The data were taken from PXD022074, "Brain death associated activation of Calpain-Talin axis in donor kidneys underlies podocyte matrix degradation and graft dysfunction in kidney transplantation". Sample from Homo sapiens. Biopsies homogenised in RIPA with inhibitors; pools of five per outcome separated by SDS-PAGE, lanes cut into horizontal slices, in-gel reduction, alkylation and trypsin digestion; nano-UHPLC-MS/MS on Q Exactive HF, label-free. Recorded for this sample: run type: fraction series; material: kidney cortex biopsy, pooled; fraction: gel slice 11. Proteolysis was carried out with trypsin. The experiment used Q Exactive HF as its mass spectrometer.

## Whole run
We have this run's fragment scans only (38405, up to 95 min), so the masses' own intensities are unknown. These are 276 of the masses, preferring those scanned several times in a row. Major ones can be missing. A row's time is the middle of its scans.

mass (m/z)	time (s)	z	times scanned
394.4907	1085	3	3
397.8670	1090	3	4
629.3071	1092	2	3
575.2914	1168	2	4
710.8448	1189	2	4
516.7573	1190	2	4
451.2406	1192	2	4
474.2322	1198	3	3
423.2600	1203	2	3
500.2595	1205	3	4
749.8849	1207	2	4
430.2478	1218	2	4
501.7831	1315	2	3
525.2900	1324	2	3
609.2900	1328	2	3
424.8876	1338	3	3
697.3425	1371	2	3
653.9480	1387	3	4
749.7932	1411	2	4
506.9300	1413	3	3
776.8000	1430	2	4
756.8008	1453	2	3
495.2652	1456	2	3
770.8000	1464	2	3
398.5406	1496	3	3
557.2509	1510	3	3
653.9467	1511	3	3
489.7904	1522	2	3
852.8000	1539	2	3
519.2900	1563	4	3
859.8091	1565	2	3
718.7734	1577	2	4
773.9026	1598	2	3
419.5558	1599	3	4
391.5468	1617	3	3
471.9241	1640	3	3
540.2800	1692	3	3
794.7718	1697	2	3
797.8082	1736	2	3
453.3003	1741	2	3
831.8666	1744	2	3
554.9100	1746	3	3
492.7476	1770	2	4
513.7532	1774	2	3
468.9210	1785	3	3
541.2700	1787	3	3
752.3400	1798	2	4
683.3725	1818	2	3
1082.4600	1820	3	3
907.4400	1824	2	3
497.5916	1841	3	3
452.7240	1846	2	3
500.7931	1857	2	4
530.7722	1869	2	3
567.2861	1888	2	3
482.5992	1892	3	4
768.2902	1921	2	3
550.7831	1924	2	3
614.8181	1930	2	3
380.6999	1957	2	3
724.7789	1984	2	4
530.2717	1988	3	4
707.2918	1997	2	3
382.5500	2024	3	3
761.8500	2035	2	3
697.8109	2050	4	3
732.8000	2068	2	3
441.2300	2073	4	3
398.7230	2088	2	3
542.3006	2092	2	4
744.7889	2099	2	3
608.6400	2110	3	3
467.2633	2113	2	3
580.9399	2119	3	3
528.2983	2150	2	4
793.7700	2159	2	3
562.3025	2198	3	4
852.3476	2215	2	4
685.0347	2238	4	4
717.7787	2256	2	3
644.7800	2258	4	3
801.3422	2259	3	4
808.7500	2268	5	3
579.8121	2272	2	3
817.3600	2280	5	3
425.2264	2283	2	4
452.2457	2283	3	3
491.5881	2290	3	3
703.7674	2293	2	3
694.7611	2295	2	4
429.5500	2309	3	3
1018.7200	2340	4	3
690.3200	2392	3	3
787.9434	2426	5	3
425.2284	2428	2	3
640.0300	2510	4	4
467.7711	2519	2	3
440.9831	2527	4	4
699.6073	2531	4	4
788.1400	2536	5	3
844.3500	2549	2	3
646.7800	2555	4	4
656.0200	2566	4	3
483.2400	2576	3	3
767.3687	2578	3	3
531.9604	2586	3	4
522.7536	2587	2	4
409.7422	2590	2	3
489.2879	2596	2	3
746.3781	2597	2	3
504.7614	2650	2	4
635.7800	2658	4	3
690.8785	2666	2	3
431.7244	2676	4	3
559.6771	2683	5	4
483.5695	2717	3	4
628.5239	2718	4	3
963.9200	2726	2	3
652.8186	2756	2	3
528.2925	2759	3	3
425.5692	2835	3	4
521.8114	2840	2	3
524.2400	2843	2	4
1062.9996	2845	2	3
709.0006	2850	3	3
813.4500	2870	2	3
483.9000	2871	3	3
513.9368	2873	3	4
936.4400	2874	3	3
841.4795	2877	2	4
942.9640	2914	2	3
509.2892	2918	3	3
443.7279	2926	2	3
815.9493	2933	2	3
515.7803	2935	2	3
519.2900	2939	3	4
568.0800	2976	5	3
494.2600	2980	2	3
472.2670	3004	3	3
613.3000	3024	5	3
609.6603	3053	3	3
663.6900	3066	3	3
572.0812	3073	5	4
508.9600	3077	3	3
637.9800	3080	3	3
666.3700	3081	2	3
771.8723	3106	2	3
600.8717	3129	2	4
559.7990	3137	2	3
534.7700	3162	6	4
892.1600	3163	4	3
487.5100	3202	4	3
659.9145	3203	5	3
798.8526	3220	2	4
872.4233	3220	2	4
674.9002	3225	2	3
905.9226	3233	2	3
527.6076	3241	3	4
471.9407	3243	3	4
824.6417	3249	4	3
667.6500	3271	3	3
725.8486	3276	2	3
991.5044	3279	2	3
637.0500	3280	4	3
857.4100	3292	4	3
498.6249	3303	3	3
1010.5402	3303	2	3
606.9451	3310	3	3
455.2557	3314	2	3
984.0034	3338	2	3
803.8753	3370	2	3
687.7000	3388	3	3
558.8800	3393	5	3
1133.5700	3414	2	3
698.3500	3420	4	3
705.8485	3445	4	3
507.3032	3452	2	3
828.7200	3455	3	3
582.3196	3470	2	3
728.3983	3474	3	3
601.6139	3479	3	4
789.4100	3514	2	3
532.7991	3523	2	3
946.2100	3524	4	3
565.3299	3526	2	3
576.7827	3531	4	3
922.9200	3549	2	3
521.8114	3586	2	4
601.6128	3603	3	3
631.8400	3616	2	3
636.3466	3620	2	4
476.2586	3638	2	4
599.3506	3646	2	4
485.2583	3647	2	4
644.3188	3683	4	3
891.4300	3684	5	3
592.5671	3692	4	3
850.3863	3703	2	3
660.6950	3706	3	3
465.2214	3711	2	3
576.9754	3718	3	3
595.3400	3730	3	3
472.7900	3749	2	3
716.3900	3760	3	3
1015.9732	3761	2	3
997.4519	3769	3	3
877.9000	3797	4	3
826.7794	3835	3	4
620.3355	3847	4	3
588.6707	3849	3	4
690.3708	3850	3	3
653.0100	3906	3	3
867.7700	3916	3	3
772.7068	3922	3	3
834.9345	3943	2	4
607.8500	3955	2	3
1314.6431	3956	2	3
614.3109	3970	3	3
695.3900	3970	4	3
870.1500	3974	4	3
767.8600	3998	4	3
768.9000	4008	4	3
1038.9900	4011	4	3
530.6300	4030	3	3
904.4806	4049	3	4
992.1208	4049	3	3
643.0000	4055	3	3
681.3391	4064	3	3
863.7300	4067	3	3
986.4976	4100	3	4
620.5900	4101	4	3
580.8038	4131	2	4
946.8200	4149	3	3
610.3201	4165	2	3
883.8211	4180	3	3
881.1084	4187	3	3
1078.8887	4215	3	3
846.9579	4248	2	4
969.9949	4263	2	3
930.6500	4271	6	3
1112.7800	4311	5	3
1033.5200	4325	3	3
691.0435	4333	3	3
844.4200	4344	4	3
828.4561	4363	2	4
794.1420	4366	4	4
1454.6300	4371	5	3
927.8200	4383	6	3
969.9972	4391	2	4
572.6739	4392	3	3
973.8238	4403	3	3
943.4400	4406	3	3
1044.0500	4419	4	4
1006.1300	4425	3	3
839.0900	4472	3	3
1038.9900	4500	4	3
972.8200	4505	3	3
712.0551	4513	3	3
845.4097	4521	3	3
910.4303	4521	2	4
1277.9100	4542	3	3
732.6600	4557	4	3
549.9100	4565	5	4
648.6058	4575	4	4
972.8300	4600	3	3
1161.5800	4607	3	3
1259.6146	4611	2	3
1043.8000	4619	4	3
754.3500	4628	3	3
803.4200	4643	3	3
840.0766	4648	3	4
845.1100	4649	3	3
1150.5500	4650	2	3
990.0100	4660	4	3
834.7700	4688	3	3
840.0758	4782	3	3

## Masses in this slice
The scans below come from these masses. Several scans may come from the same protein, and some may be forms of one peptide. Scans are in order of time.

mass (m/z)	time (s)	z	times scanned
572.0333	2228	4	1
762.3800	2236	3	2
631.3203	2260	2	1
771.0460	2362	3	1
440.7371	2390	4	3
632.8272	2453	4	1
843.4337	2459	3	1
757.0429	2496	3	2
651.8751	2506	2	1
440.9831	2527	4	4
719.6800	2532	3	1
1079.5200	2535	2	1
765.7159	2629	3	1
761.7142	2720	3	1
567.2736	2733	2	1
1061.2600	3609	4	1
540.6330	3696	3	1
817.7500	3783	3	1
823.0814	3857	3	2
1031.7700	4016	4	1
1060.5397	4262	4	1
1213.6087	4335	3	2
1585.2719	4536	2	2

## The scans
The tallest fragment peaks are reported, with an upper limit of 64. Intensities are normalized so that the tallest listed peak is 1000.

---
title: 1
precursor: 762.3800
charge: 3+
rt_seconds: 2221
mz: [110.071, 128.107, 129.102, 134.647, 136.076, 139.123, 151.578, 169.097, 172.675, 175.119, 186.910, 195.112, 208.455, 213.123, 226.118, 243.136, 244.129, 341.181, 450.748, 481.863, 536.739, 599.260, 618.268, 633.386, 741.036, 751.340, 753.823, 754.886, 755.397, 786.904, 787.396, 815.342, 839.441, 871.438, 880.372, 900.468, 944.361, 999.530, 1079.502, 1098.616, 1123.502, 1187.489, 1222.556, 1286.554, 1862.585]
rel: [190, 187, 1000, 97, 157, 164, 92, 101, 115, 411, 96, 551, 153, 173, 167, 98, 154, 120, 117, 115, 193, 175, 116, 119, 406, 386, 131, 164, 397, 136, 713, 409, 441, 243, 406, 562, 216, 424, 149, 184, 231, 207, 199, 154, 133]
Best candidate: KGGDQTSLLVVDKETDNM[+15.9949]YR
Posterior probability: 90%
Source protein: Na(+)/H(+) exchange regulatory cofactor NHE-RF3 (PDZK1, Q5T2W1) (or a close relative)
Ions assigned:
y1: 175.119
y4: 599.260
y6: 815.342
y7: 944.361
y8++: 536.739
y9: 1187.489
y10: 1286.554
b8: 787.396
b9: 900.468
b9++: 450.748
b10: 999.530
b11: 1098.616
y6-CH4SO: 751.340
y7-CH4SO: 880.372
y9-CH4SO: 1123.502
b2-NH3: 169.097
b3-NH3: 226.118
p-CH4SO+++: 741.036
Y immonium: 136.076

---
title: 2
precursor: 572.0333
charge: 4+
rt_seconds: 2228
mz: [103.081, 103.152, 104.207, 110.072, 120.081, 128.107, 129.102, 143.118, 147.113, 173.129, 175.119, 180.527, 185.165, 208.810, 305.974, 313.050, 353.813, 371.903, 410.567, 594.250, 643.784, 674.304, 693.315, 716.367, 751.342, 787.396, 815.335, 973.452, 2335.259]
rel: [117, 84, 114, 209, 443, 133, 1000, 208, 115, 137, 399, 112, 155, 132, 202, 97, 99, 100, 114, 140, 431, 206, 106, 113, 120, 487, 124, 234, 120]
The same neutral mass as scan 1, at another charge and at about the same time. Shared peaks include that scan's b8, y1 and y6.
Best candidate: KGGDQTSLLVVDKETDNM[+15.9949]YR
Posterior probability: 90%
Source protein: Na(+)/H(+) exchange regulatory cofactor NHE-RF3 (PDZK1, Q5T2W1) (or a close relative)
Ions assigned:
y1: 175.119
y6: 815.335
y9++: 594.250
y10++: 643.784
y11++: 693.315
b7: 674.304
b8: 787.396

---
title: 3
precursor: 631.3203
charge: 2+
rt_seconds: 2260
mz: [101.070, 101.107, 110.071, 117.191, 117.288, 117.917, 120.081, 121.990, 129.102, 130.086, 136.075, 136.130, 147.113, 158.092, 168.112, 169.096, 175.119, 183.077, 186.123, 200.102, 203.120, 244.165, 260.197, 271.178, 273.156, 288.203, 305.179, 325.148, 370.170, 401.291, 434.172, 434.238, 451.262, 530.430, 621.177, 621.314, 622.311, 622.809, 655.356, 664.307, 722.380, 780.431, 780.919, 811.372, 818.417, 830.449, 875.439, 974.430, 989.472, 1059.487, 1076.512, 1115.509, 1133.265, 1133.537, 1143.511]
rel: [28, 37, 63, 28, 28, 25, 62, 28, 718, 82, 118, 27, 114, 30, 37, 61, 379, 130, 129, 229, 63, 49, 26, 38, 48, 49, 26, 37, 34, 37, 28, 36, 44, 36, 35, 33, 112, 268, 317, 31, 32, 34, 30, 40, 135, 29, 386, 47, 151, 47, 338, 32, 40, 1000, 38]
Best candidate: KGSNGYGFYLR
Posterior probability: 99%
Source protein: Na(+)/H(+) exchange regulatory cofactor NHE-RF3 (PDZK1, Q5T2W1) (or a close relative)
Ions assigned:
y1: 175.119
y2: 288.203
y3: 451.262
y5: 655.356
y6: 818.417
y7: 875.439
y9: 1076.512
y10: 1133.537
b2: 186.123
b3: 273.156
b7: 664.307
b8: 811.372
b9: 974.430
y1-NH3: 158.092
y2-NH3: 271.178
y3-NH3: 434.238
y9-NH3: 1059.487
b2-H2O: 168.112
b2-NH3: 169.096
b4-NH3: 370.170
a1: 101.107
p-H2O++: 622.311
p-NH3++: 622.809
F immonium: 120.081
Y immonium: 136.075

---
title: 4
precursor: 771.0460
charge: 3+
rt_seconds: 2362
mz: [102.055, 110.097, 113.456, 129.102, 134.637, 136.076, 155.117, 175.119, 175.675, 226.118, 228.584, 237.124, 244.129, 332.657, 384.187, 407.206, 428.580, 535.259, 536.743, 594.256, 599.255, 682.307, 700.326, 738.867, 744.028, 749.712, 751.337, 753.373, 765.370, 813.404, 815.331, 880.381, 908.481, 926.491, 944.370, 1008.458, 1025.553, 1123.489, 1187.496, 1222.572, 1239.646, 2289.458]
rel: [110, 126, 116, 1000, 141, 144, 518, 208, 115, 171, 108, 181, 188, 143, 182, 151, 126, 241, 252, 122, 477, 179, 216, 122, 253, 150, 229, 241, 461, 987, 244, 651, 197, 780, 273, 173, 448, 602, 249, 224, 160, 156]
Best candidate: [+26.0157]-KGGDQTSLLVVDKETDNM[+15.9949]YR
Posterior probability: 30%
Source protein: Na(+)/H(+) exchange regulatory cofactor NHE-RF3 (PDZK1, Q5T2W1) (or a close relative), if the peptide is right
Ions assigned:
y1: 175.119
y4: 599.255
y6: 815.331
y7: 944.370
y8++: 536.743
y9: 1187.496
y9++: 594.256
b1: 155.117
b4: 384.187
b7: 700.326
b8: 813.404
b8++: 407.206
b9: 926.491
b10: 1025.553
b12: 1239.646
y4-CH4SO: 535.259
y6-CH4SO: 751.337
y7-CH4SO: 880.381
y10-CH4SO: 1222.572
b7-H2O: 682.307
b9-H2O: 908.481
p-CH4SO+++: 749.712
p-NH3+++: 765.370
int. DK: 244.129
E immonium: 102.055
Y immonium: 136.076

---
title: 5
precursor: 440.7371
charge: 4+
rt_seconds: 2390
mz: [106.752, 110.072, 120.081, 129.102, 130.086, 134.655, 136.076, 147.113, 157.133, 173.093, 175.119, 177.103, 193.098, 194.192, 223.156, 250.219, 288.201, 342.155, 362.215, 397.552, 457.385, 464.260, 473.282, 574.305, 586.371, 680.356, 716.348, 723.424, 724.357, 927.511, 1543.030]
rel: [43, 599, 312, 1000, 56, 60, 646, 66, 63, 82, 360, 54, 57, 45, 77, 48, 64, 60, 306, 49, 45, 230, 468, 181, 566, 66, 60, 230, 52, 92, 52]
Best candidate: LAKGENGYGFHLNAIR
Posterior probability: 99%
Source protein: Na(+)/H(+) exchange regulatory cofactor NHE-RF3 (PDZK1, Q5T2W1) (or a close relative)
Ions assigned:
y1: 175.119
y2: 288.201
y4: 473.282
y5: 586.371
y6: 723.424
y6++: 362.215
y8: 927.511
y8++: 464.260
y10++: 574.305
y13++: 724.357
a2: 157.133
int. GFH: 342.155
H immonium: 110.072
F immonium: 120.081
Y immonium: 136.076

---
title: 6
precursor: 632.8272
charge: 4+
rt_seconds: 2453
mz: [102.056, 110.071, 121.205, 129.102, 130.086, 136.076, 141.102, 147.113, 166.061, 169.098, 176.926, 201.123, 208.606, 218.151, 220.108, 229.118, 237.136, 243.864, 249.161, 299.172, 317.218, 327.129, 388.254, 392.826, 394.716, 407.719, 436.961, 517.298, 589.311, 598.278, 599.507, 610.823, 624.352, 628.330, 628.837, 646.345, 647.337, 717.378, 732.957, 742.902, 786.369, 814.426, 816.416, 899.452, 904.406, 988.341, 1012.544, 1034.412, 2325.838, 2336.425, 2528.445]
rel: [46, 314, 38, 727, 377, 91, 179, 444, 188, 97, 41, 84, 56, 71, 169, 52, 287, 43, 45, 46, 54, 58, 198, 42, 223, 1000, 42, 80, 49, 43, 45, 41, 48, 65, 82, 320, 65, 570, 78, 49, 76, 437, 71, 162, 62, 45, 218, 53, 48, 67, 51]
Best candidate: AGSEQKGQIIKDIDSGSPAEEAGLK
Posterior probability: 90%
Source protein: Na(+)/H(+) exchange regulatory cofactor NHE-RF3 (PDZK1, Q5T2W1)
Ions assigned:
y1: 147.113
y3: 317.218
y4: 388.254
y5: 517.298
y6: 646.345
y7: 717.378
y8: 814.426
y8++: 407.719
b8: 786.369
b9: 899.452
b10: 1012.544
b12++: 628.330
y1-H2O: 129.102
y1-NH3: 130.086
b4-H2O: 327.129
int. PA-CO: 141.102
int. PA: 169.098
int. DI-CO: 201.123
int. DI: 229.118
int. GQI: 299.172
E immonium: 102.056
b12++ iso1: 628.837

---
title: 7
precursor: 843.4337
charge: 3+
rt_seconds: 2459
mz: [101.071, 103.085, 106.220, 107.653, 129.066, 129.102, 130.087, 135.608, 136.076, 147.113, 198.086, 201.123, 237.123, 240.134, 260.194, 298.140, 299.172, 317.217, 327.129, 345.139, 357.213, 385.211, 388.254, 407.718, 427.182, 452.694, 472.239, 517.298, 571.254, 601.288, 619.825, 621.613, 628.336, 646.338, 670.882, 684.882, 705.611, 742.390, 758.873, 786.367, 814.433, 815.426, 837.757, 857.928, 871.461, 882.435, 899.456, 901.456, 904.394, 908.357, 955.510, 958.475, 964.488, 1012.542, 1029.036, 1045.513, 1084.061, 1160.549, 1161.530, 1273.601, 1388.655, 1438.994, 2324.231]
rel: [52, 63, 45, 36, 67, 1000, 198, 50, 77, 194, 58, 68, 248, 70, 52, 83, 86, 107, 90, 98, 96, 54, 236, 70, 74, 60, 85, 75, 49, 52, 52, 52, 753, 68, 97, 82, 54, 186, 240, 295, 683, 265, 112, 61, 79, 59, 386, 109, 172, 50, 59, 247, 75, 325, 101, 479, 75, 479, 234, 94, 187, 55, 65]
Same neutral mass as scan 6, at another charge and at about the same time. Recurring here: scan 6's b12++, y1, y3, y4, y5, y6, y8 and y8++.
Best candidate: AGSEQKGQIIKDIDSGSPAEEAGLK
Posterior probability: 99%
Source protein: Na(+)/H(+) exchange regulatory cofactor NHE-RF3 (PDZK1, Q5T2W1)
Ions assigned:
y1: 147.113
y2: 260.194
y3: 317.217
y4: 388.254
y5: 517.298
y6: 646.338
y8: 814.433
y8++: 407.718
y9: 901.456
y10: 958.475
y11: 1045.513
y12: 1160.549
y14: 1388.655
y15++: 758.873
y16++: 815.426
y19++: 964.488
b2: 129.066
b4: 345.139
b6: 601.288
b8: 786.367
b9: 899.456
b10: 1012.542
b12++: 628.336
b13++: 684.882
b14++: 742.390
b17++: 857.928
y1-H2O: 129.102
y1-NH3: 130.087
y19-H2O++: 955.510
y21-NH3++: 1084.061
b3-H2O: 198.086
b4-H2O: 327.129
b9-NH3: 882.435
b12-NH3++: 619.825
a2: 101.071
a9: 871.461
p-NH3+++: 837.757
int. PAE: 298.140
int. GQI: 299.172
int. IKD: 357.213
int. PAEE: 427.182
int. KDID: 472.239

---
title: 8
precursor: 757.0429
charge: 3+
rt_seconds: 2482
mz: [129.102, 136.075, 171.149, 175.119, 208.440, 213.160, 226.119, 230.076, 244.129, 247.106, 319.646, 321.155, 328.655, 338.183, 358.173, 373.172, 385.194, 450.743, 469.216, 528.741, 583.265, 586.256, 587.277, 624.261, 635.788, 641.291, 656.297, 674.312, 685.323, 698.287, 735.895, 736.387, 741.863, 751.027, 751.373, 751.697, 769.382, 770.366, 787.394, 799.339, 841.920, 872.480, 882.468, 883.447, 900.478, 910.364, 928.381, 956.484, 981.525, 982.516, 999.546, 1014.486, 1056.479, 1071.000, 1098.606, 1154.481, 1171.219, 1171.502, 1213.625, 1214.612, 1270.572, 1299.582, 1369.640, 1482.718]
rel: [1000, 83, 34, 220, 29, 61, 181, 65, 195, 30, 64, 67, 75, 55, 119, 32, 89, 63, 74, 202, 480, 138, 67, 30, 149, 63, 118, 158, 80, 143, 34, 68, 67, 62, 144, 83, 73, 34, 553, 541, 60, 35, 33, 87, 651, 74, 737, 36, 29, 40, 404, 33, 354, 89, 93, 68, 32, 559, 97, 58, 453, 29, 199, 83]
Against scan 2, this peptide measures about 16.00 Da lighter. Recurring here: that scan's b7, b8 and y1. Moved by the same mass, divided by the ion's charge: scan 2's y6 to 799.339, y9++ to 586.256, y10++ to 635.788, y11++ to 685.323.
Best candidate: KGGDQTSLLVVDKETDNMYR
Posterior probability: 99%
Source protein: Na(+)/H(+) exchange regulatory cofactor NHE-RF3 (PDZK1, Q5T2W1) (or a close relative)
Ions assigned:
y1: 175.119
y2: 338.183
y3: 469.216
y4: 583.265
y5: 698.287
y6: 799.339
y7: 928.381
y8: 1056.479
y8++: 528.741
y9: 1171.502
y9++: 586.256
y10: 1270.572
y10++: 635.788
y11: 1369.640
y11++: 685.323
y12: 1482.718
y12++: 741.863
y14++: 841.920
y16++: 956.484
y19++: 1071.000
b4: 358.173
b6: 587.277
b7: 674.312
b8: 787.394
b9: 900.478
b9++: 450.743
b10: 999.546
b11: 1098.606
b12: 1213.625
b14++: 735.895
y2-NH3: 321.155
y7-H2O: 910.364
y9-NH3: 1154.481
b3-NH3: 226.119
b7-H2O: 656.297
b7-H2O++: 328.655
b8-H2O: 769.382
b8-NH3: 770.366
b8-H2O++: 385.194
b9-H2O: 882.468
b9-NH3: 883.447
b10-H2O: 981.525
b10-NH3: 982.516
a9: 872.480
p-H2O+++: 751.027
p-NH3+++: 751.373
int. LV: 213.160
int. DN: 230.076
int. DK: 244.129
int. DKE: 373.172
Y immonium: 136.075

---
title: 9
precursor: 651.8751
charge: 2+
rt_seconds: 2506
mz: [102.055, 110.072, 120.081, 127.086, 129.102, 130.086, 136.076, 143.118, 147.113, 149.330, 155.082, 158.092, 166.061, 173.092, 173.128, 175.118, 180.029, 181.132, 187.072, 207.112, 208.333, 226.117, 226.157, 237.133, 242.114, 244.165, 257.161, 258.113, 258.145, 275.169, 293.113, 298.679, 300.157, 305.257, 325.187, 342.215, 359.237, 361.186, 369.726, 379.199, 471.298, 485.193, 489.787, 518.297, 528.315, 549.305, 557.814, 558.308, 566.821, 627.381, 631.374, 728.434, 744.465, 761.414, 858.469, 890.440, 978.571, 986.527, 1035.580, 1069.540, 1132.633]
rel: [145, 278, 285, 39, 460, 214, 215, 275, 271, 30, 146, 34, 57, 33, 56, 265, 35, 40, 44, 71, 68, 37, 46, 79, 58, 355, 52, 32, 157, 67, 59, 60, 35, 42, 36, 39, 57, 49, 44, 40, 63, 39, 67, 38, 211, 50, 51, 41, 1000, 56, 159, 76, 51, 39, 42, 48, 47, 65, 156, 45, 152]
Best candidate: GLPGSFIKEVQK
Posterior probability: 99%
Source protein: Na(+)/H(+) exchange regulatory cofactor NHE-RF3 (PDZK1, Q5T2W1) (or a close relative)
Ions assigned:
y1: 147.113
y2: 275.169
y5: 631.374
y6: 744.465
y8: 978.571
y8++: 489.787
y9: 1035.580
y9++: 518.297
y10: 1132.633
y10++: 566.821
b4: 325.187
y1-H2O: 129.102
y1-NH3: 130.086
y2-H2O: 257.161
y2-NH3: 258.145
y10-H2O++: 557.814
y10-NH3++: 558.308
a2: 143.118
int. PG-CO: 127.086
int. PG: 155.082
int. PGS: 242.114
E immonium: 102.055
F immonium: 120.081

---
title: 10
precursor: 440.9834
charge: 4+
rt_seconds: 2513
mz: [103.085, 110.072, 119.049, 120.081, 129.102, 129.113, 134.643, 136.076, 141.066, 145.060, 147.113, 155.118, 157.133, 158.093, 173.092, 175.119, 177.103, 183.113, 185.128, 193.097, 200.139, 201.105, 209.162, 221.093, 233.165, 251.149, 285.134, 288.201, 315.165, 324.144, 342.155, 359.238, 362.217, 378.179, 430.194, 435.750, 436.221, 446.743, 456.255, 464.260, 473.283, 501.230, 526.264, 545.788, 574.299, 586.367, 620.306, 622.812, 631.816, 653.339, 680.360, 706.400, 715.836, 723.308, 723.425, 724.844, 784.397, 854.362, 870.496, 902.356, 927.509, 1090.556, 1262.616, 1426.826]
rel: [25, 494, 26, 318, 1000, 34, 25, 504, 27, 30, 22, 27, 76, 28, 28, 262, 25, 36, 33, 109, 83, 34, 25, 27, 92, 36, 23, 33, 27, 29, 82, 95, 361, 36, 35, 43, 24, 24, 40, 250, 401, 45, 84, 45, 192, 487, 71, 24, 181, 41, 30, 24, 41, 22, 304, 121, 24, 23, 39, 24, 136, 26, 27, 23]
Against scan 5, this peptide measures about 0.99 Da heavier. Recurring here: scan 5's y2, y4, y5, y6, y6++, y8, y8++ and y10++. Shifted by that mass, divided by the ion's charge: scan 5's y13++ to 724.844.
Best candidate: LAKGEN[+0.9840]GYGFHLNAIR
Posterior probability: 99%
Source protein: Na(+)/H(+) exchange regulatory cofactor NHE-RF3 (PDZK1, Q5T2W1) (or a close relative)
Ions assigned:
y1: 175.119
y2: 288.201
y3: 359.238
y4: 473.283
y5: 586.367
y6: 723.425
y6++: 362.217
y7: 870.496
y7++: 435.750
y8: 927.509
y8++: 464.260
y9++: 545.788
y10++: 574.299
y11: 1262.616
y11++: 631.816
y13++: 724.844
y14+++: 526.264
b2: 185.128
y1-NH3: 158.093
y4-NH3: 456.255
y6-NH3: 706.400
y13-H2O++: 715.836
a2: 157.133
int. GY-CO: 193.097
int. AK: 200.139
int. GY: 221.093
int. HL: 251.149
int. FH: 285.134
int. KGE: 315.165
int. GFH: 342.155
int. KGEN[+0.9840]: 430.194
H immonium: 110.072
F immonium: 120.081
R immonium: 129.113
Y immonium: 136.076

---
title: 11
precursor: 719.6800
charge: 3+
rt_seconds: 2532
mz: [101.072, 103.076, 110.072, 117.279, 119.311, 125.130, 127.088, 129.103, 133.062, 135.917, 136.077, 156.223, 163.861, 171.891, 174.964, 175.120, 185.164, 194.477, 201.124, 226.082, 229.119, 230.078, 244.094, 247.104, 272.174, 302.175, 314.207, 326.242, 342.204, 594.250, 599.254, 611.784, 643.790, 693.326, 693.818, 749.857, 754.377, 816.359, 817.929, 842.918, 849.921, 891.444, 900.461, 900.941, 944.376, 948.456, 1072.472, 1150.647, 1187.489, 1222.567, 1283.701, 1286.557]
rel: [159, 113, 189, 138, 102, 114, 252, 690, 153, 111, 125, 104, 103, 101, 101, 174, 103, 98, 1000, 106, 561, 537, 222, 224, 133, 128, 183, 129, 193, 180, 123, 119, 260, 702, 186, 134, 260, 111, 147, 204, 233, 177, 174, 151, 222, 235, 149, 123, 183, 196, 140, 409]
Compared with scan 2, this peptide measures about 128.09 Da lighter. Shared peaks include that scan's y1, y9++, y10++ and y11++.
Best candidate: GGDQTSLLVVDKETDNM[+15.9949]YR
Posterior probability: 90%
Source protein: Na(+)/H(+) exchange regulatory cofactor NHE-RF3 (PDZK1, Q5T2W1) (or a close relative)
Ions assigned:
y1: 175.120
y4: 599.254
y7: 944.376
y8: 1072.472
y9: 1187.489
y9++: 594.250
y10: 1286.557
y10++: 643.790
y11++: 693.326
y12++: 749.857
y14++: 849.921
y15++: 900.461
b3: 230.078
y10-CH4SO: 1222.567
y10-CH4SO++: 611.784
y15-H2O++: 891.444
b8-H2O: 754.377
int. SLL: 314.207
int. LLV: 326.242
Q immonium: 101.072
Y immonium: 136.077

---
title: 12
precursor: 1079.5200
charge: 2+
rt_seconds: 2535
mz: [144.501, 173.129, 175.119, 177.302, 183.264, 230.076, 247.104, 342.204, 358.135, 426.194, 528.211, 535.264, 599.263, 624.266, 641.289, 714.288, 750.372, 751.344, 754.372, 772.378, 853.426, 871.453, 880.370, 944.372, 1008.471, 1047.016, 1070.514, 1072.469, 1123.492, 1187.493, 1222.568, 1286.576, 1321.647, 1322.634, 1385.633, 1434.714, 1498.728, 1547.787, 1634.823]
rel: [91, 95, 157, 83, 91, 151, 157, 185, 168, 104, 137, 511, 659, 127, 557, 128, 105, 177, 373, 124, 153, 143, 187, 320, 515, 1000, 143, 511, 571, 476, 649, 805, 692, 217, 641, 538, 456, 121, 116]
Best candidate: GGDQTSLLVVDKETDNM[+15.9949]YR at M+1
Posterior probability: 99%
Source protein: Na(+)/H(+) exchange regulatory cofactor NHE-RF3 (PDZK1, Q5T2W1) (or a close relative)
Ions assigned:
y1: 175.119
y4: 599.263
y5: 714.288
y7: 944.372
y8: 1072.469
y9: 1187.493
y10: 1286.576
y11: 1385.633
y12: 1498.728
b3: 230.076
b4: 358.135
b8: 772.378
b9: 871.453
y4-CH4SO: 535.264
y8-CH4SO: 1008.471
y9-CH4SO: 1123.492
y10-CH4SO: 1222.568
y12-CH4SO: 1434.714
b6-H2O: 528.211
b7-H2O: 641.289
b8-H2O: 754.372
b9-H2O: 853.426
p-NH3++: 1070.514

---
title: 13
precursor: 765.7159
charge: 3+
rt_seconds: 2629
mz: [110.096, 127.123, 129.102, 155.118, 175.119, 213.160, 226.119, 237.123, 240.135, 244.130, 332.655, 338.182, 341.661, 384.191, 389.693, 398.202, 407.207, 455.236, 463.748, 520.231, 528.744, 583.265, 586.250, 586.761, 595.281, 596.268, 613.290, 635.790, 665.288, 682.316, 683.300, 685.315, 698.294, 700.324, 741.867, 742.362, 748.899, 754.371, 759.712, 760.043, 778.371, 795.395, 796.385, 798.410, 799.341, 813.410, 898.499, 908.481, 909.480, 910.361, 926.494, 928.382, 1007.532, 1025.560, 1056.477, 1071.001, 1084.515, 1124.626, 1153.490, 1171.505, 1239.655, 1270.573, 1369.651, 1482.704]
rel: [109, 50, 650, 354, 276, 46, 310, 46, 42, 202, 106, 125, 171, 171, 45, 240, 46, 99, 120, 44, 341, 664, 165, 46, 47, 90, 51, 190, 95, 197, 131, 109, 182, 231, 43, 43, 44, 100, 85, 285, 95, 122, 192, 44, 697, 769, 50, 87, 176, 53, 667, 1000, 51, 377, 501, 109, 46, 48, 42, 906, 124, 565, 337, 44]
Compared with scan 8, this peptide measures about 26.02 Da heavier. Shared peaks include that scan's y9++, y10, y10++, y11, y11++, y12, y12++ and y19++. Moved by the same mass: scan 8's b4 to 384.191, b6 to 613.290, b7 to 700.324, b8 to 813.410, b9 to 926.494.
Best candidate: [+26.0157]-KGGDQTSLLVVDKETDNMYR
Posterior probability: 80%
Source protein: Na(+)/H(+) exchange regulatory cofactor NHE-RF3 (PDZK1, Q5T2W1) (or a close relative), if the peptide is right
Ions assigned:
y1: 175.119
y2: 338.182
y4: 583.265
y5: 698.294
y6: 799.341
y7: 928.382
y8: 1056.477
y8++: 528.744
y9: 1171.505
y9++: 586.250
y10: 1270.573
y10++: 635.790
y11: 1369.651
y11++: 685.315
y12: 1482.704
y12++: 741.867
y13++: 798.410
y19++: 1071.001
b1: 155.118
b4: 384.191
b6: 613.290
b7: 700.324
b8: 813.410
b8++: 407.207
b9: 926.494
b9++: 463.748
b10: 1025.560
b11: 1124.626
b12: 1239.655
b14++: 748.899
y7-H2O: 910.361
y8-NH3++: 520.231
y9-H2O: 1153.490
b6-H2O: 595.281
b6-NH3: 596.268
b7-H2O: 682.316
b7-NH3: 683.300
b7-H2O++: 341.661
b8-H2O: 795.395
b8-NH3: 796.385
b8-H2O++: 398.202
b9-H2O: 908.481
b9-NH3: 909.480
b9-NH3++: 455.236
a1: 127.123
a9: 898.499
p-H2O+++: 759.712
p-NH3+++: 760.043
int. LV: 213.160
int. DK: 244.130
y12++ iso1: 742.362

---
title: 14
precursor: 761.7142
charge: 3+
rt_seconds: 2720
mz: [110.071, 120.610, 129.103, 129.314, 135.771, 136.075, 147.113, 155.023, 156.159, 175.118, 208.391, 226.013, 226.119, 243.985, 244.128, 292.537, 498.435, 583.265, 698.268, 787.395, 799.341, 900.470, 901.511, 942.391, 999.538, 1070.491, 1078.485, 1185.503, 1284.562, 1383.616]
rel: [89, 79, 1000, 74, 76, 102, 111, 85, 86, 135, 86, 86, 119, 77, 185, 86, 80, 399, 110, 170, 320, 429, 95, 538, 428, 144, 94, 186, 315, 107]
Best candidate: KGGDQTSLLVVDKE[+14.0157]TDNMYR
Posterior probability: 40%
Source protein: Na(+)/H(+) exchange regulatory cofactor NHE-RF3 (PDZK1, Q5T2W1) (or a close relative), if the peptide is right
Ions assigned:
y1: 175.118
y4: 583.265
y6: 799.341
y7: 942.391
y8: 1070.491
y9: 1185.503
b8: 787.395
b9: 900.470
b10: 999.538
b3-NH3: 226.119
int. DK: 244.128
Y immonium: 136.075

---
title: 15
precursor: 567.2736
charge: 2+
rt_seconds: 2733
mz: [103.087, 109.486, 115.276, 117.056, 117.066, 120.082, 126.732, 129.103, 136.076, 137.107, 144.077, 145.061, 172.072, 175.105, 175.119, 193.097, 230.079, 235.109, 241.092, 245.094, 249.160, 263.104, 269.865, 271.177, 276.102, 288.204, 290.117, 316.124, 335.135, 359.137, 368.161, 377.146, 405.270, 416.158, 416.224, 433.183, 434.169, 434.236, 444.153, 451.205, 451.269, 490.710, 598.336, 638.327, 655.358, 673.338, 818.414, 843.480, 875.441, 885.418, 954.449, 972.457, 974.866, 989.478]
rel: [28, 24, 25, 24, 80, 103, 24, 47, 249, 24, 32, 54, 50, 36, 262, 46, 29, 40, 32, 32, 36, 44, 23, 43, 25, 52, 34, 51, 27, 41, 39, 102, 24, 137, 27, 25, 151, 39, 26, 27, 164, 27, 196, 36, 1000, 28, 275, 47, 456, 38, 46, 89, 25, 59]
Against scan 3, this peptide measures about 128.09 Da lighter. Recurring here: scan 3's y1, y2, y3, y5, y6 and y7. Moved by the same mass: scan 3's b3 to 145.061 (b2 here).
Best candidate: GSNGYGFYLR
Posterior probability: 99%
Source protein: Na(+)/H(+) exchange regulatory cofactor NHE-RF3 (PDZK1, Q5T2W1) (or a close relative)
Ions assigned:
y1: 175.119
y2: 288.204
y3: 451.269
y4: 598.336
y5: 655.358
y6: 818.414
y7: 875.441
y8: 989.478
b2: 145.061
b4: 316.124
y2-NH3: 271.177
y3-NH3: 434.236
y5-NH3: 638.327
y8-NH3: 972.457
b3-H2O: 241.092
a2: 117.066
int. NG-CO: 144.077
int. NG: 172.072
int. NGY: 335.135
int. YGF: 368.161
F immonium: 120.082
Y immonium: 136.076

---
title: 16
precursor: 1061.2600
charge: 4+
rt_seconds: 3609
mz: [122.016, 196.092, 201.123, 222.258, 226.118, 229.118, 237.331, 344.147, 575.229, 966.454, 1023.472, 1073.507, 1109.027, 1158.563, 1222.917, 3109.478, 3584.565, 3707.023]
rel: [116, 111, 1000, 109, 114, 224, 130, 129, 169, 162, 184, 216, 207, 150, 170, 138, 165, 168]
Best candidate: DIDSGSPAEEAGLKNNDLVVAVN[+0.9840]GESVETLDHDSVVEM[+15.9949]IR at M+1
Posterior probability: 60%
Source protein: Na(+)/H(+) exchange regulatory cofactor NHE-RF3 (PDZK1, Q5T2W1) (or a close relative), if the peptide is right
Ions assigned:
y17++: 966.454
y19++: 1073.507
y20++: 1109.027
y21++: 1158.563
y34+++: 1222.917
b2: 229.118
b3: 344.147
b6: 575.229
a2: 201.123

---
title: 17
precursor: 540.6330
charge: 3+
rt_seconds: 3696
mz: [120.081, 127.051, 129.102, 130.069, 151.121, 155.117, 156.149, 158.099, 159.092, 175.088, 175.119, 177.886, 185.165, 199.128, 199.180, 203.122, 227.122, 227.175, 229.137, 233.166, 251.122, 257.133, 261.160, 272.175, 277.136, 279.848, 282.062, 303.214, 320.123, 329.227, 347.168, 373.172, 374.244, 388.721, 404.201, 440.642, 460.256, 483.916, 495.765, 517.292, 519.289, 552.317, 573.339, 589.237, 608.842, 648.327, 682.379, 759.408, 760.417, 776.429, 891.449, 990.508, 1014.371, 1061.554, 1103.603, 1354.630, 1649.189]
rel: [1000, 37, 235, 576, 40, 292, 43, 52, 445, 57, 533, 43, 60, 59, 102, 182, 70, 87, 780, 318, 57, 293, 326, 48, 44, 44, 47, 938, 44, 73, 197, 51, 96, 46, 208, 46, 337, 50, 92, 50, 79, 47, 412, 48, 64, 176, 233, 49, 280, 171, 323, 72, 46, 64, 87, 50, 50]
Best candidate: [+26.0157]-VMFLLVDKETDKR
Posterior probability: 85%
Source protein: Na(+)/H(+) exchange regulatory cofactor NHE-RF3 (PDZK1, Q5T2W1) (or a close relative)
Ions assigned:
y1: 175.119
y2: 303.214
y4: 519.289
y5: 648.327
y6: 776.429
y6++: 388.721
y7: 891.449
y8: 990.508
y8++: 495.765
y9: 1103.603
y9++: 552.317
y10++: 608.842
y11++: 682.379
b2: 257.133
b3: 404.201
b4: 517.292
y6-NH3: 759.408
a2: 229.137
int. LL-CO: 199.180
int. LL: 227.175
int. FL-CO: 233.166
int. FL: 261.160
int. DKE: 373.172
int. FLL: 374.244
F immonium: 120.081

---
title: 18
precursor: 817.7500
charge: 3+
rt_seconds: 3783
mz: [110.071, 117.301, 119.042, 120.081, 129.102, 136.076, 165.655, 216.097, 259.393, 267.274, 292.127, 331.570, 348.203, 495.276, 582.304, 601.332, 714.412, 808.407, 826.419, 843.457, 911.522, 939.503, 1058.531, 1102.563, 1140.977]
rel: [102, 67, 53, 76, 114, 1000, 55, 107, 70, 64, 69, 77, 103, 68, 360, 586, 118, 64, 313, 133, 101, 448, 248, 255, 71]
Best candidate: [+26.0157]-LAHFSPFLYYQSQELPNGSVK
Posterior probability: 85%
Source protein: Na(+)/H(+) exchange regulatory cofactor NHE-RF3 (PDZK1, Q5T2W1) (or a close relative)
Ions assigned:
y6: 601.332
y7: 714.412
y8: 843.457
y10: 1058.531
b3: 348.203
b4: 495.276
b5: 582.304
b7: 826.419
b8: 939.503
b9: 1102.563
y1-H2O: 129.102
b7-H2O: 808.407
int. QS: 216.097
int. YQ: 292.127
H immonium: 110.071
F immonium: 120.081
Y immonium: 136.076

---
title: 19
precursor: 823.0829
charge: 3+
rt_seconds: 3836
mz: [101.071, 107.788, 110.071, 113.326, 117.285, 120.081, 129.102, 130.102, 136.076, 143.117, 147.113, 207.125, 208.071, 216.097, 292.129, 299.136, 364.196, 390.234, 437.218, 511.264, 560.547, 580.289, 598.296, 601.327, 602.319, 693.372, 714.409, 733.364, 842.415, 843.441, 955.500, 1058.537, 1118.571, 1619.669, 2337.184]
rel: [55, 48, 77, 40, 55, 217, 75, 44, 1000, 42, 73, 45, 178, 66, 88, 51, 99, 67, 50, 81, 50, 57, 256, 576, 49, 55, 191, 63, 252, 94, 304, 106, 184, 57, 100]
Against scan 18, this peptide measures about 16.00 Da heavier. Recurring here: scan 18's y6, y7 and y10. Moved by the same mass: that scan's b3 to 364.196, b4 to 511.264, b5 to 598.296, b7 to 842.415, b8 to 955.500.
Best candidate: [+42.0106]-LAHFSPFLYYQSQELPNGSVK
Posterior probability: 85%
Source protein: Na(+)/H(+) exchange regulatory cofactor NHE-RF3 (PDZK1, Q5T2W1) (or a close relative)
Ions assigned:
y1: 147.113
y4: 390.234
y6: 601.327
y7: 714.409
y10: 1058.537
b3: 364.196
b4: 511.264
b5: 598.296
b7: 842.415
b8: 955.500
b9: 1118.571
y1-H2O: 129.102
b5-H2O: 580.289
int. QS: 216.097
int. YQ: 292.129
Q immonium: 101.071
H immonium: 110.071
F immonium: 120.081
Y immonium: 136.076

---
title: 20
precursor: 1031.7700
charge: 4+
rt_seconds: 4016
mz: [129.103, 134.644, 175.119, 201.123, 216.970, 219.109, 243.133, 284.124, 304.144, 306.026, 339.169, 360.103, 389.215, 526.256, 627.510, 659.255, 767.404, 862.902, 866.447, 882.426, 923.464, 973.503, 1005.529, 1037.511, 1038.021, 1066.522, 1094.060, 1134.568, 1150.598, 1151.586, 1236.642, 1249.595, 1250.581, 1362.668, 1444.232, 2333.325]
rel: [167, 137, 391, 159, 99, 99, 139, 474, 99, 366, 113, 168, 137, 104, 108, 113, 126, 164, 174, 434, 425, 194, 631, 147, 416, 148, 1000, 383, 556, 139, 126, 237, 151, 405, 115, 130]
Best candidate: EVQKGGPADLAGLEDEDVIIEVNGVNVLDEPYEKVVDR at M+1
Posterior probability: 90%
Source protein: Na(+)/H(+) exchange regulatory cofactor NHE-RF3 (PDZK1, Q5T2W1) (or a close relative)
Ions assigned:
y1: 175.119
y3: 389.215
y8: 1005.529
y9: 1134.568
y10: 1249.595
y11: 1362.668
y15++: 866.447
y16++: 923.464
y18++: 1037.511
y19++: 1094.060
y20++: 1150.598
y25++: 1444.232
b4++: 243.133
b8: 767.404
b9: 882.426
b13: 1236.642
b17++: 862.902
b3-H2O: 339.169
a2: 201.123
int. PAD: 284.124
int. DED: 360.103
y18++ iso1: 1038.021

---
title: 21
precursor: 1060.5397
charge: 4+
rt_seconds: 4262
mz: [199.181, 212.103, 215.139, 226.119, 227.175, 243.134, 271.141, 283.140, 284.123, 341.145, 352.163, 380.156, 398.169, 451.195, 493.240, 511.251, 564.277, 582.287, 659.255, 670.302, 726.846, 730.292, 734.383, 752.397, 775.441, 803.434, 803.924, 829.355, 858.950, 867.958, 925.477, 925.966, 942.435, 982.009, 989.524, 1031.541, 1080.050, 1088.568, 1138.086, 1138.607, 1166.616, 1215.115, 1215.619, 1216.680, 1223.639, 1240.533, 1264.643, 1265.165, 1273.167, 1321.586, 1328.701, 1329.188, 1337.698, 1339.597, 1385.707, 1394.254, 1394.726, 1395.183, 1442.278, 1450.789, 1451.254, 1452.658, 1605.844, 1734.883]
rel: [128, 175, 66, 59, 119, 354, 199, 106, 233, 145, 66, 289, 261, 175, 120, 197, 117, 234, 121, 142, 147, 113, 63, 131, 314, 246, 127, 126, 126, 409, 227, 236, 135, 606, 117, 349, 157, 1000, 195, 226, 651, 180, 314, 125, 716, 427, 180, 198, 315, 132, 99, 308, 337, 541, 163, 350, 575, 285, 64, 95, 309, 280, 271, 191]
Best candidate: GGPADLAGLEDEDVIIEVNGVNVLDEPYEKVVDRIQSSGK
Posterior probability: 99%
Source protein: Na(+)/H(+) exchange regulatory cofactor NHE-RF3 (PDZK1, Q5T2W1) (or a close relative)
Ions assigned:
y7: 775.441
y9: 989.524
y11: 1216.680
y14: 1605.844
y14++: 803.434
y15: 1734.883
y15++: 867.958
y16++: 925.477
y17++: 982.009
y18++: 1031.541
y19++: 1088.568
y20++: 1138.086
y21++: 1166.616
y22++: 1223.639
y23++: 1273.167
y24++: 1337.698
y25++: 1394.254
y26++: 1450.789
y39+++: 1394.726
b3: 212.103
b4: 283.140
b5: 398.169
b6: 511.251
b7: 582.287
b9: 752.397
b13: 1240.533
b14: 1339.597
b15: 1452.658
y12-NH3: 1328.701
y15-H2O++: 858.950
y19-NH3++: 1080.050
y22-NH3++: 1215.115
y23-NH3++: 1264.643
y24-NH3++: 1329.188
y25-NH3++: 1385.707
y26-NH3++: 1442.278
b5-H2O: 380.156
b6-H2O: 493.240
b7-H2O: 564.277
b9-H2O: 734.383
b14-H2O: 1321.586
int. II-CO: 199.181
int. LE-CO: 215.139
int. GPA: 226.119
int. II: 227.175
int. LE: 243.134
int. VNG: 271.141
int. PAD: 284.123
int. GPAD: 341.145
y22-NH3++ iso1: 1215.619

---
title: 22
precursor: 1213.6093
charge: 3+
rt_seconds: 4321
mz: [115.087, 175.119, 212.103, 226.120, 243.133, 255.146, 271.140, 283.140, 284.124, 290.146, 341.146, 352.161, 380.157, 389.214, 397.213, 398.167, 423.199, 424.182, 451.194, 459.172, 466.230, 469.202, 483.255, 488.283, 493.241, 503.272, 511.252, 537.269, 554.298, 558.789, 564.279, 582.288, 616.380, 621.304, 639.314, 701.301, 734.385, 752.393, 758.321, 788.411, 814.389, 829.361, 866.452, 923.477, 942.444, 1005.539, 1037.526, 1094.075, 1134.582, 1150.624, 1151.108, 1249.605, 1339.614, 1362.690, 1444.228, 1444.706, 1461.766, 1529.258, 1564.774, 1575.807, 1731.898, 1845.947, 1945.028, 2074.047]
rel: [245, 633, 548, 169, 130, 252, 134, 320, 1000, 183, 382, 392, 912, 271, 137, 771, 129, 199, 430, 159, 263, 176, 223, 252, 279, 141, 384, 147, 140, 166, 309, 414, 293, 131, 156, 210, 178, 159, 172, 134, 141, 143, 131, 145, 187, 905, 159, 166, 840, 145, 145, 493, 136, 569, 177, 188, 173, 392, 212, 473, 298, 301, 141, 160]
Against scan 21, this peptide measures about 600.32 Da lighter. The peaks in common include scan 21's b3, b4, b5, b6, b7, b9 and b14. Shifted by that mass, divided by the ion's charge: that scan's y7 to 175.119 (y1 here), y14 to 1005.539 (y8 here), y14++ to 503.272 (y8++ here), y15 to 1134.582 (y9 here), y19++ to 788.411 (y13++ here).
Best candidate: GGPADLAGLEDEDVIIEVNGVNVLDEPYEKVVDR
Posterior probability: 99%
Source protein: Na(+)/H(+) exchange regulatory cofactor NHE-RF3 (PDZK1, Q5T2W1) (or a close relative)
Ions assigned:
y1: 175.119
y2: 290.146
y3: 389.214
y4: 488.283
y5: 616.380
y8: 1005.539
y8++: 503.272
y9: 1134.582
y10: 1249.605
y11: 1362.690
y12: 1461.766
y13: 1575.807
y13++: 788.411
y15: 1731.898
y15++: 866.452
y16: 1845.947
y16++: 923.477
y17: 1945.028
y18: 2074.047
y18++: 1037.526
y19++: 1094.075
y20++: 1150.624
y25++: 1444.228
y27++: 1529.258
y28++: 1564.774
b3: 212.103
b4: 283.140
b5: 398.167
b6: 511.252
b7: 582.288
b8: 639.314
b9: 752.393
b14: 1339.614
y9-H2O++: 558.789
b5-H2O: 380.157
b6-H2O: 493.241
b7-H2O: 564.279
b8-H2O: 621.304
b9-H2O: 734.385
a4: 255.146
a6: 483.255
a7: 554.298
int. GPA: 226.120
int. LE: 243.133
int. VNG: 271.140
int. PAD: 284.124
int. GPAD: 341.146
int. DEDV: 459.172

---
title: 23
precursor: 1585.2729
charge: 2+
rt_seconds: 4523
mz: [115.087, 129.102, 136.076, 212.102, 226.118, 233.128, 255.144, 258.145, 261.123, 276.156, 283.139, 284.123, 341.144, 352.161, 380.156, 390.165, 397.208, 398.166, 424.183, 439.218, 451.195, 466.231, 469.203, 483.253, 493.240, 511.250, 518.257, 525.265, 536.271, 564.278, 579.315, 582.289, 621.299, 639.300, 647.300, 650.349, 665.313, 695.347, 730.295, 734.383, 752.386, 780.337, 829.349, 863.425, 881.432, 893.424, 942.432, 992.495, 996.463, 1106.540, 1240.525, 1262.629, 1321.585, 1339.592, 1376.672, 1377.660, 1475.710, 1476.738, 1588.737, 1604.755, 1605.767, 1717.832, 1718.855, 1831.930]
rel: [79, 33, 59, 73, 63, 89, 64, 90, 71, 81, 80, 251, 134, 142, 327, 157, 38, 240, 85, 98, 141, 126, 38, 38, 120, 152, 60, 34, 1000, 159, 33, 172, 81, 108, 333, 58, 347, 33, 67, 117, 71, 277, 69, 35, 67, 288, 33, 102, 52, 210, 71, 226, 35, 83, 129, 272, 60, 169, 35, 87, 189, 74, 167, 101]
Relative to scan 22, this peptide measures about 469.27 Da lighter. The peaks in common include that scan's b3, b4, b5, b6, b7, b8, b9 and b14. Moved by the same mass: that scan's y8 to 536.271 (y4 here), y9 to 665.313 (y5 here), y10 to 780.337 (y6 here), y11 to 893.424 (y7 here), y12 to 992.495 (y8 here).
Best candidate: GGPADLAGLEDEDVIIEVNGVNVLDEPYEK
Posterior probability: 99%
Source protein: Na(+)/H(+) exchange regulatory cofactor NHE-RF3 (PDZK1, Q5T2W1) (or a close relative)
Ions assigned:
y2: 276.156
y3: 439.218
y4: 536.271
y5: 665.313
y6: 780.337
y7: 893.424
y8: 992.495
y9: 1106.540
y11: 1262.629
y12: 1376.672
y13: 1475.710
y14: 1604.755
y15: 1717.832
b3: 212.102
b4: 283.139
b5: 398.166
b6: 511.250
b7: 582.289
b8: 639.300
b9: 752.386
b10: 881.432
b11: 996.463
b13: 1240.525
b14: 1339.592
y1-H2O: 129.102
y2-H2O: 258.145
y4-H2O: 518.257
y5-H2O: 647.300
b5-H2O: 380.156
b6-H2O: 493.240
b7-H2O: 564.278
b8-H2O: 621.299
b9-H2O: 734.383
b10-H2O: 863.425
b14-H2O: 1321.585
a4: 255.144
a6: 483.253
int. GPA: 226.118
int. PY-CO: 233.128
int. PY: 261.123
int. PAD: 284.123
int. GPAD: 341.144
int. EPY: 390.165
int. PADL: 397.208
int. PADLAG: 525.265
Y immonium: 136.076

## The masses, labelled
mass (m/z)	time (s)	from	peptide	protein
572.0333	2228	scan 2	KGGDQTSLLVVDKETDNM[+15.9949]YR	PDZK1 (or a close relative)
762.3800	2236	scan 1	KGGDQTSLLVVDKETDNM[+15.9949]YR	PDZK1 (or a close relative)
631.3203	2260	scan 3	KGSNGYGFYLR	PDZK1 (or a close relative)
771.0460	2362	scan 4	[+26.0157]-KGGDQTSLLVVDKETDNM[+15.9949]YR (only a guess)	PDZK1 (or a close relative), if the peptide is right
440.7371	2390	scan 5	LAKGENGYGFHLNAIR	PDZK1 (or a close relative)
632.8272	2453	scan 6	AGSEQKGQIIKDIDSGSPAEEAGLK	PDZK1
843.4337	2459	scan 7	AGSEQKGQIIKDIDSGSPAEEAGLK	PDZK1
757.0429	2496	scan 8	KGGDQTSLLVVDKETDNMYR	PDZK1 (or a close relative)
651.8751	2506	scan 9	GLPGSFIKEVQK	PDZK1 (or a close relative)
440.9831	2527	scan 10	LAKGEN[+0.9840]GYGFHLNAIR	PDZK1 (or a close relative)
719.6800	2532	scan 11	GGDQTSLLVVDKETDNM[+15.9949]YR	PDZK1 (or a close relative)
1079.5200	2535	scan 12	GGDQTSLLVVDKETDNM[+15.9949]YR at M+1	PDZK1 (or a close relative)
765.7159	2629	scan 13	[+26.0157]-KGGDQTSLLVVDKETDNMYR (uncertain)	PDZK1 (or a close relative), if the peptide is right
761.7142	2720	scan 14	KGGDQTSLLVVDKE[+14.0157]TDNMYR (only a guess)	PDZK1 (or a close relative), if the peptide is right
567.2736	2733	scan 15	GSNGYGFYLR	PDZK1 (or a close relative)
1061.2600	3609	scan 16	DIDSGSPAEEAGLKNNDLVVAVN[+0.9840]GESVETLDHDSVVEM[+15.9949]IR at M+1 (uncertain)	PDZK1 (or a close relative), if the peptide is right
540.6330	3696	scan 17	[+26.0157]-VMFLLVDKETDKR	PDZK1 (or a close relative)
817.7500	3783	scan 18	[+26.0157]-LAHFSPFLYYQSQELPNGSVK	PDZK1 (or a close relative)
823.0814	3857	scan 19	[+42.0106]-LAHFSPFLYYQSQELPNGSVK	PDZK1 (or a close relative)
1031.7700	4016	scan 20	EVQKGGPADLAGLEDEDVIIEVNGVNVLDEPYEKVVDR at M+1	PDZK1 (or a close relative)
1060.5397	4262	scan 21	GGPADLAGLEDEDVIIEVNGVNVLDEPYEKVVDRIQSSGK	PDZK1 (or a close relative)
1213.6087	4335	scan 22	GGPADLAGLEDEDVIIEVNGVNVLDEPYEKVVDR	PDZK1 (or a close relative)
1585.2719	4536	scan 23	GGPADLAGLEDEDVIIEVNGVNVLDEPYEK	PDZK1 (or a close relative)

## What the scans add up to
- Scans 1, 2, 3, 5, 6, 7, 8, 9, 10, 11, 12, 15, 17, 18, 19, 20, 21, 22 and 23: 13 peptides of Na(+)/H(+) exchange regulatory cofactor NHE-RF3 (PDZK1, Q5T2W1). These scans cover residues 207-219, 248-283, 310-350 and 381-448 of its 519 residues. 12 of the peptides could also come from a close relative. Scans 4, 13, 14 and 16 may belong here too.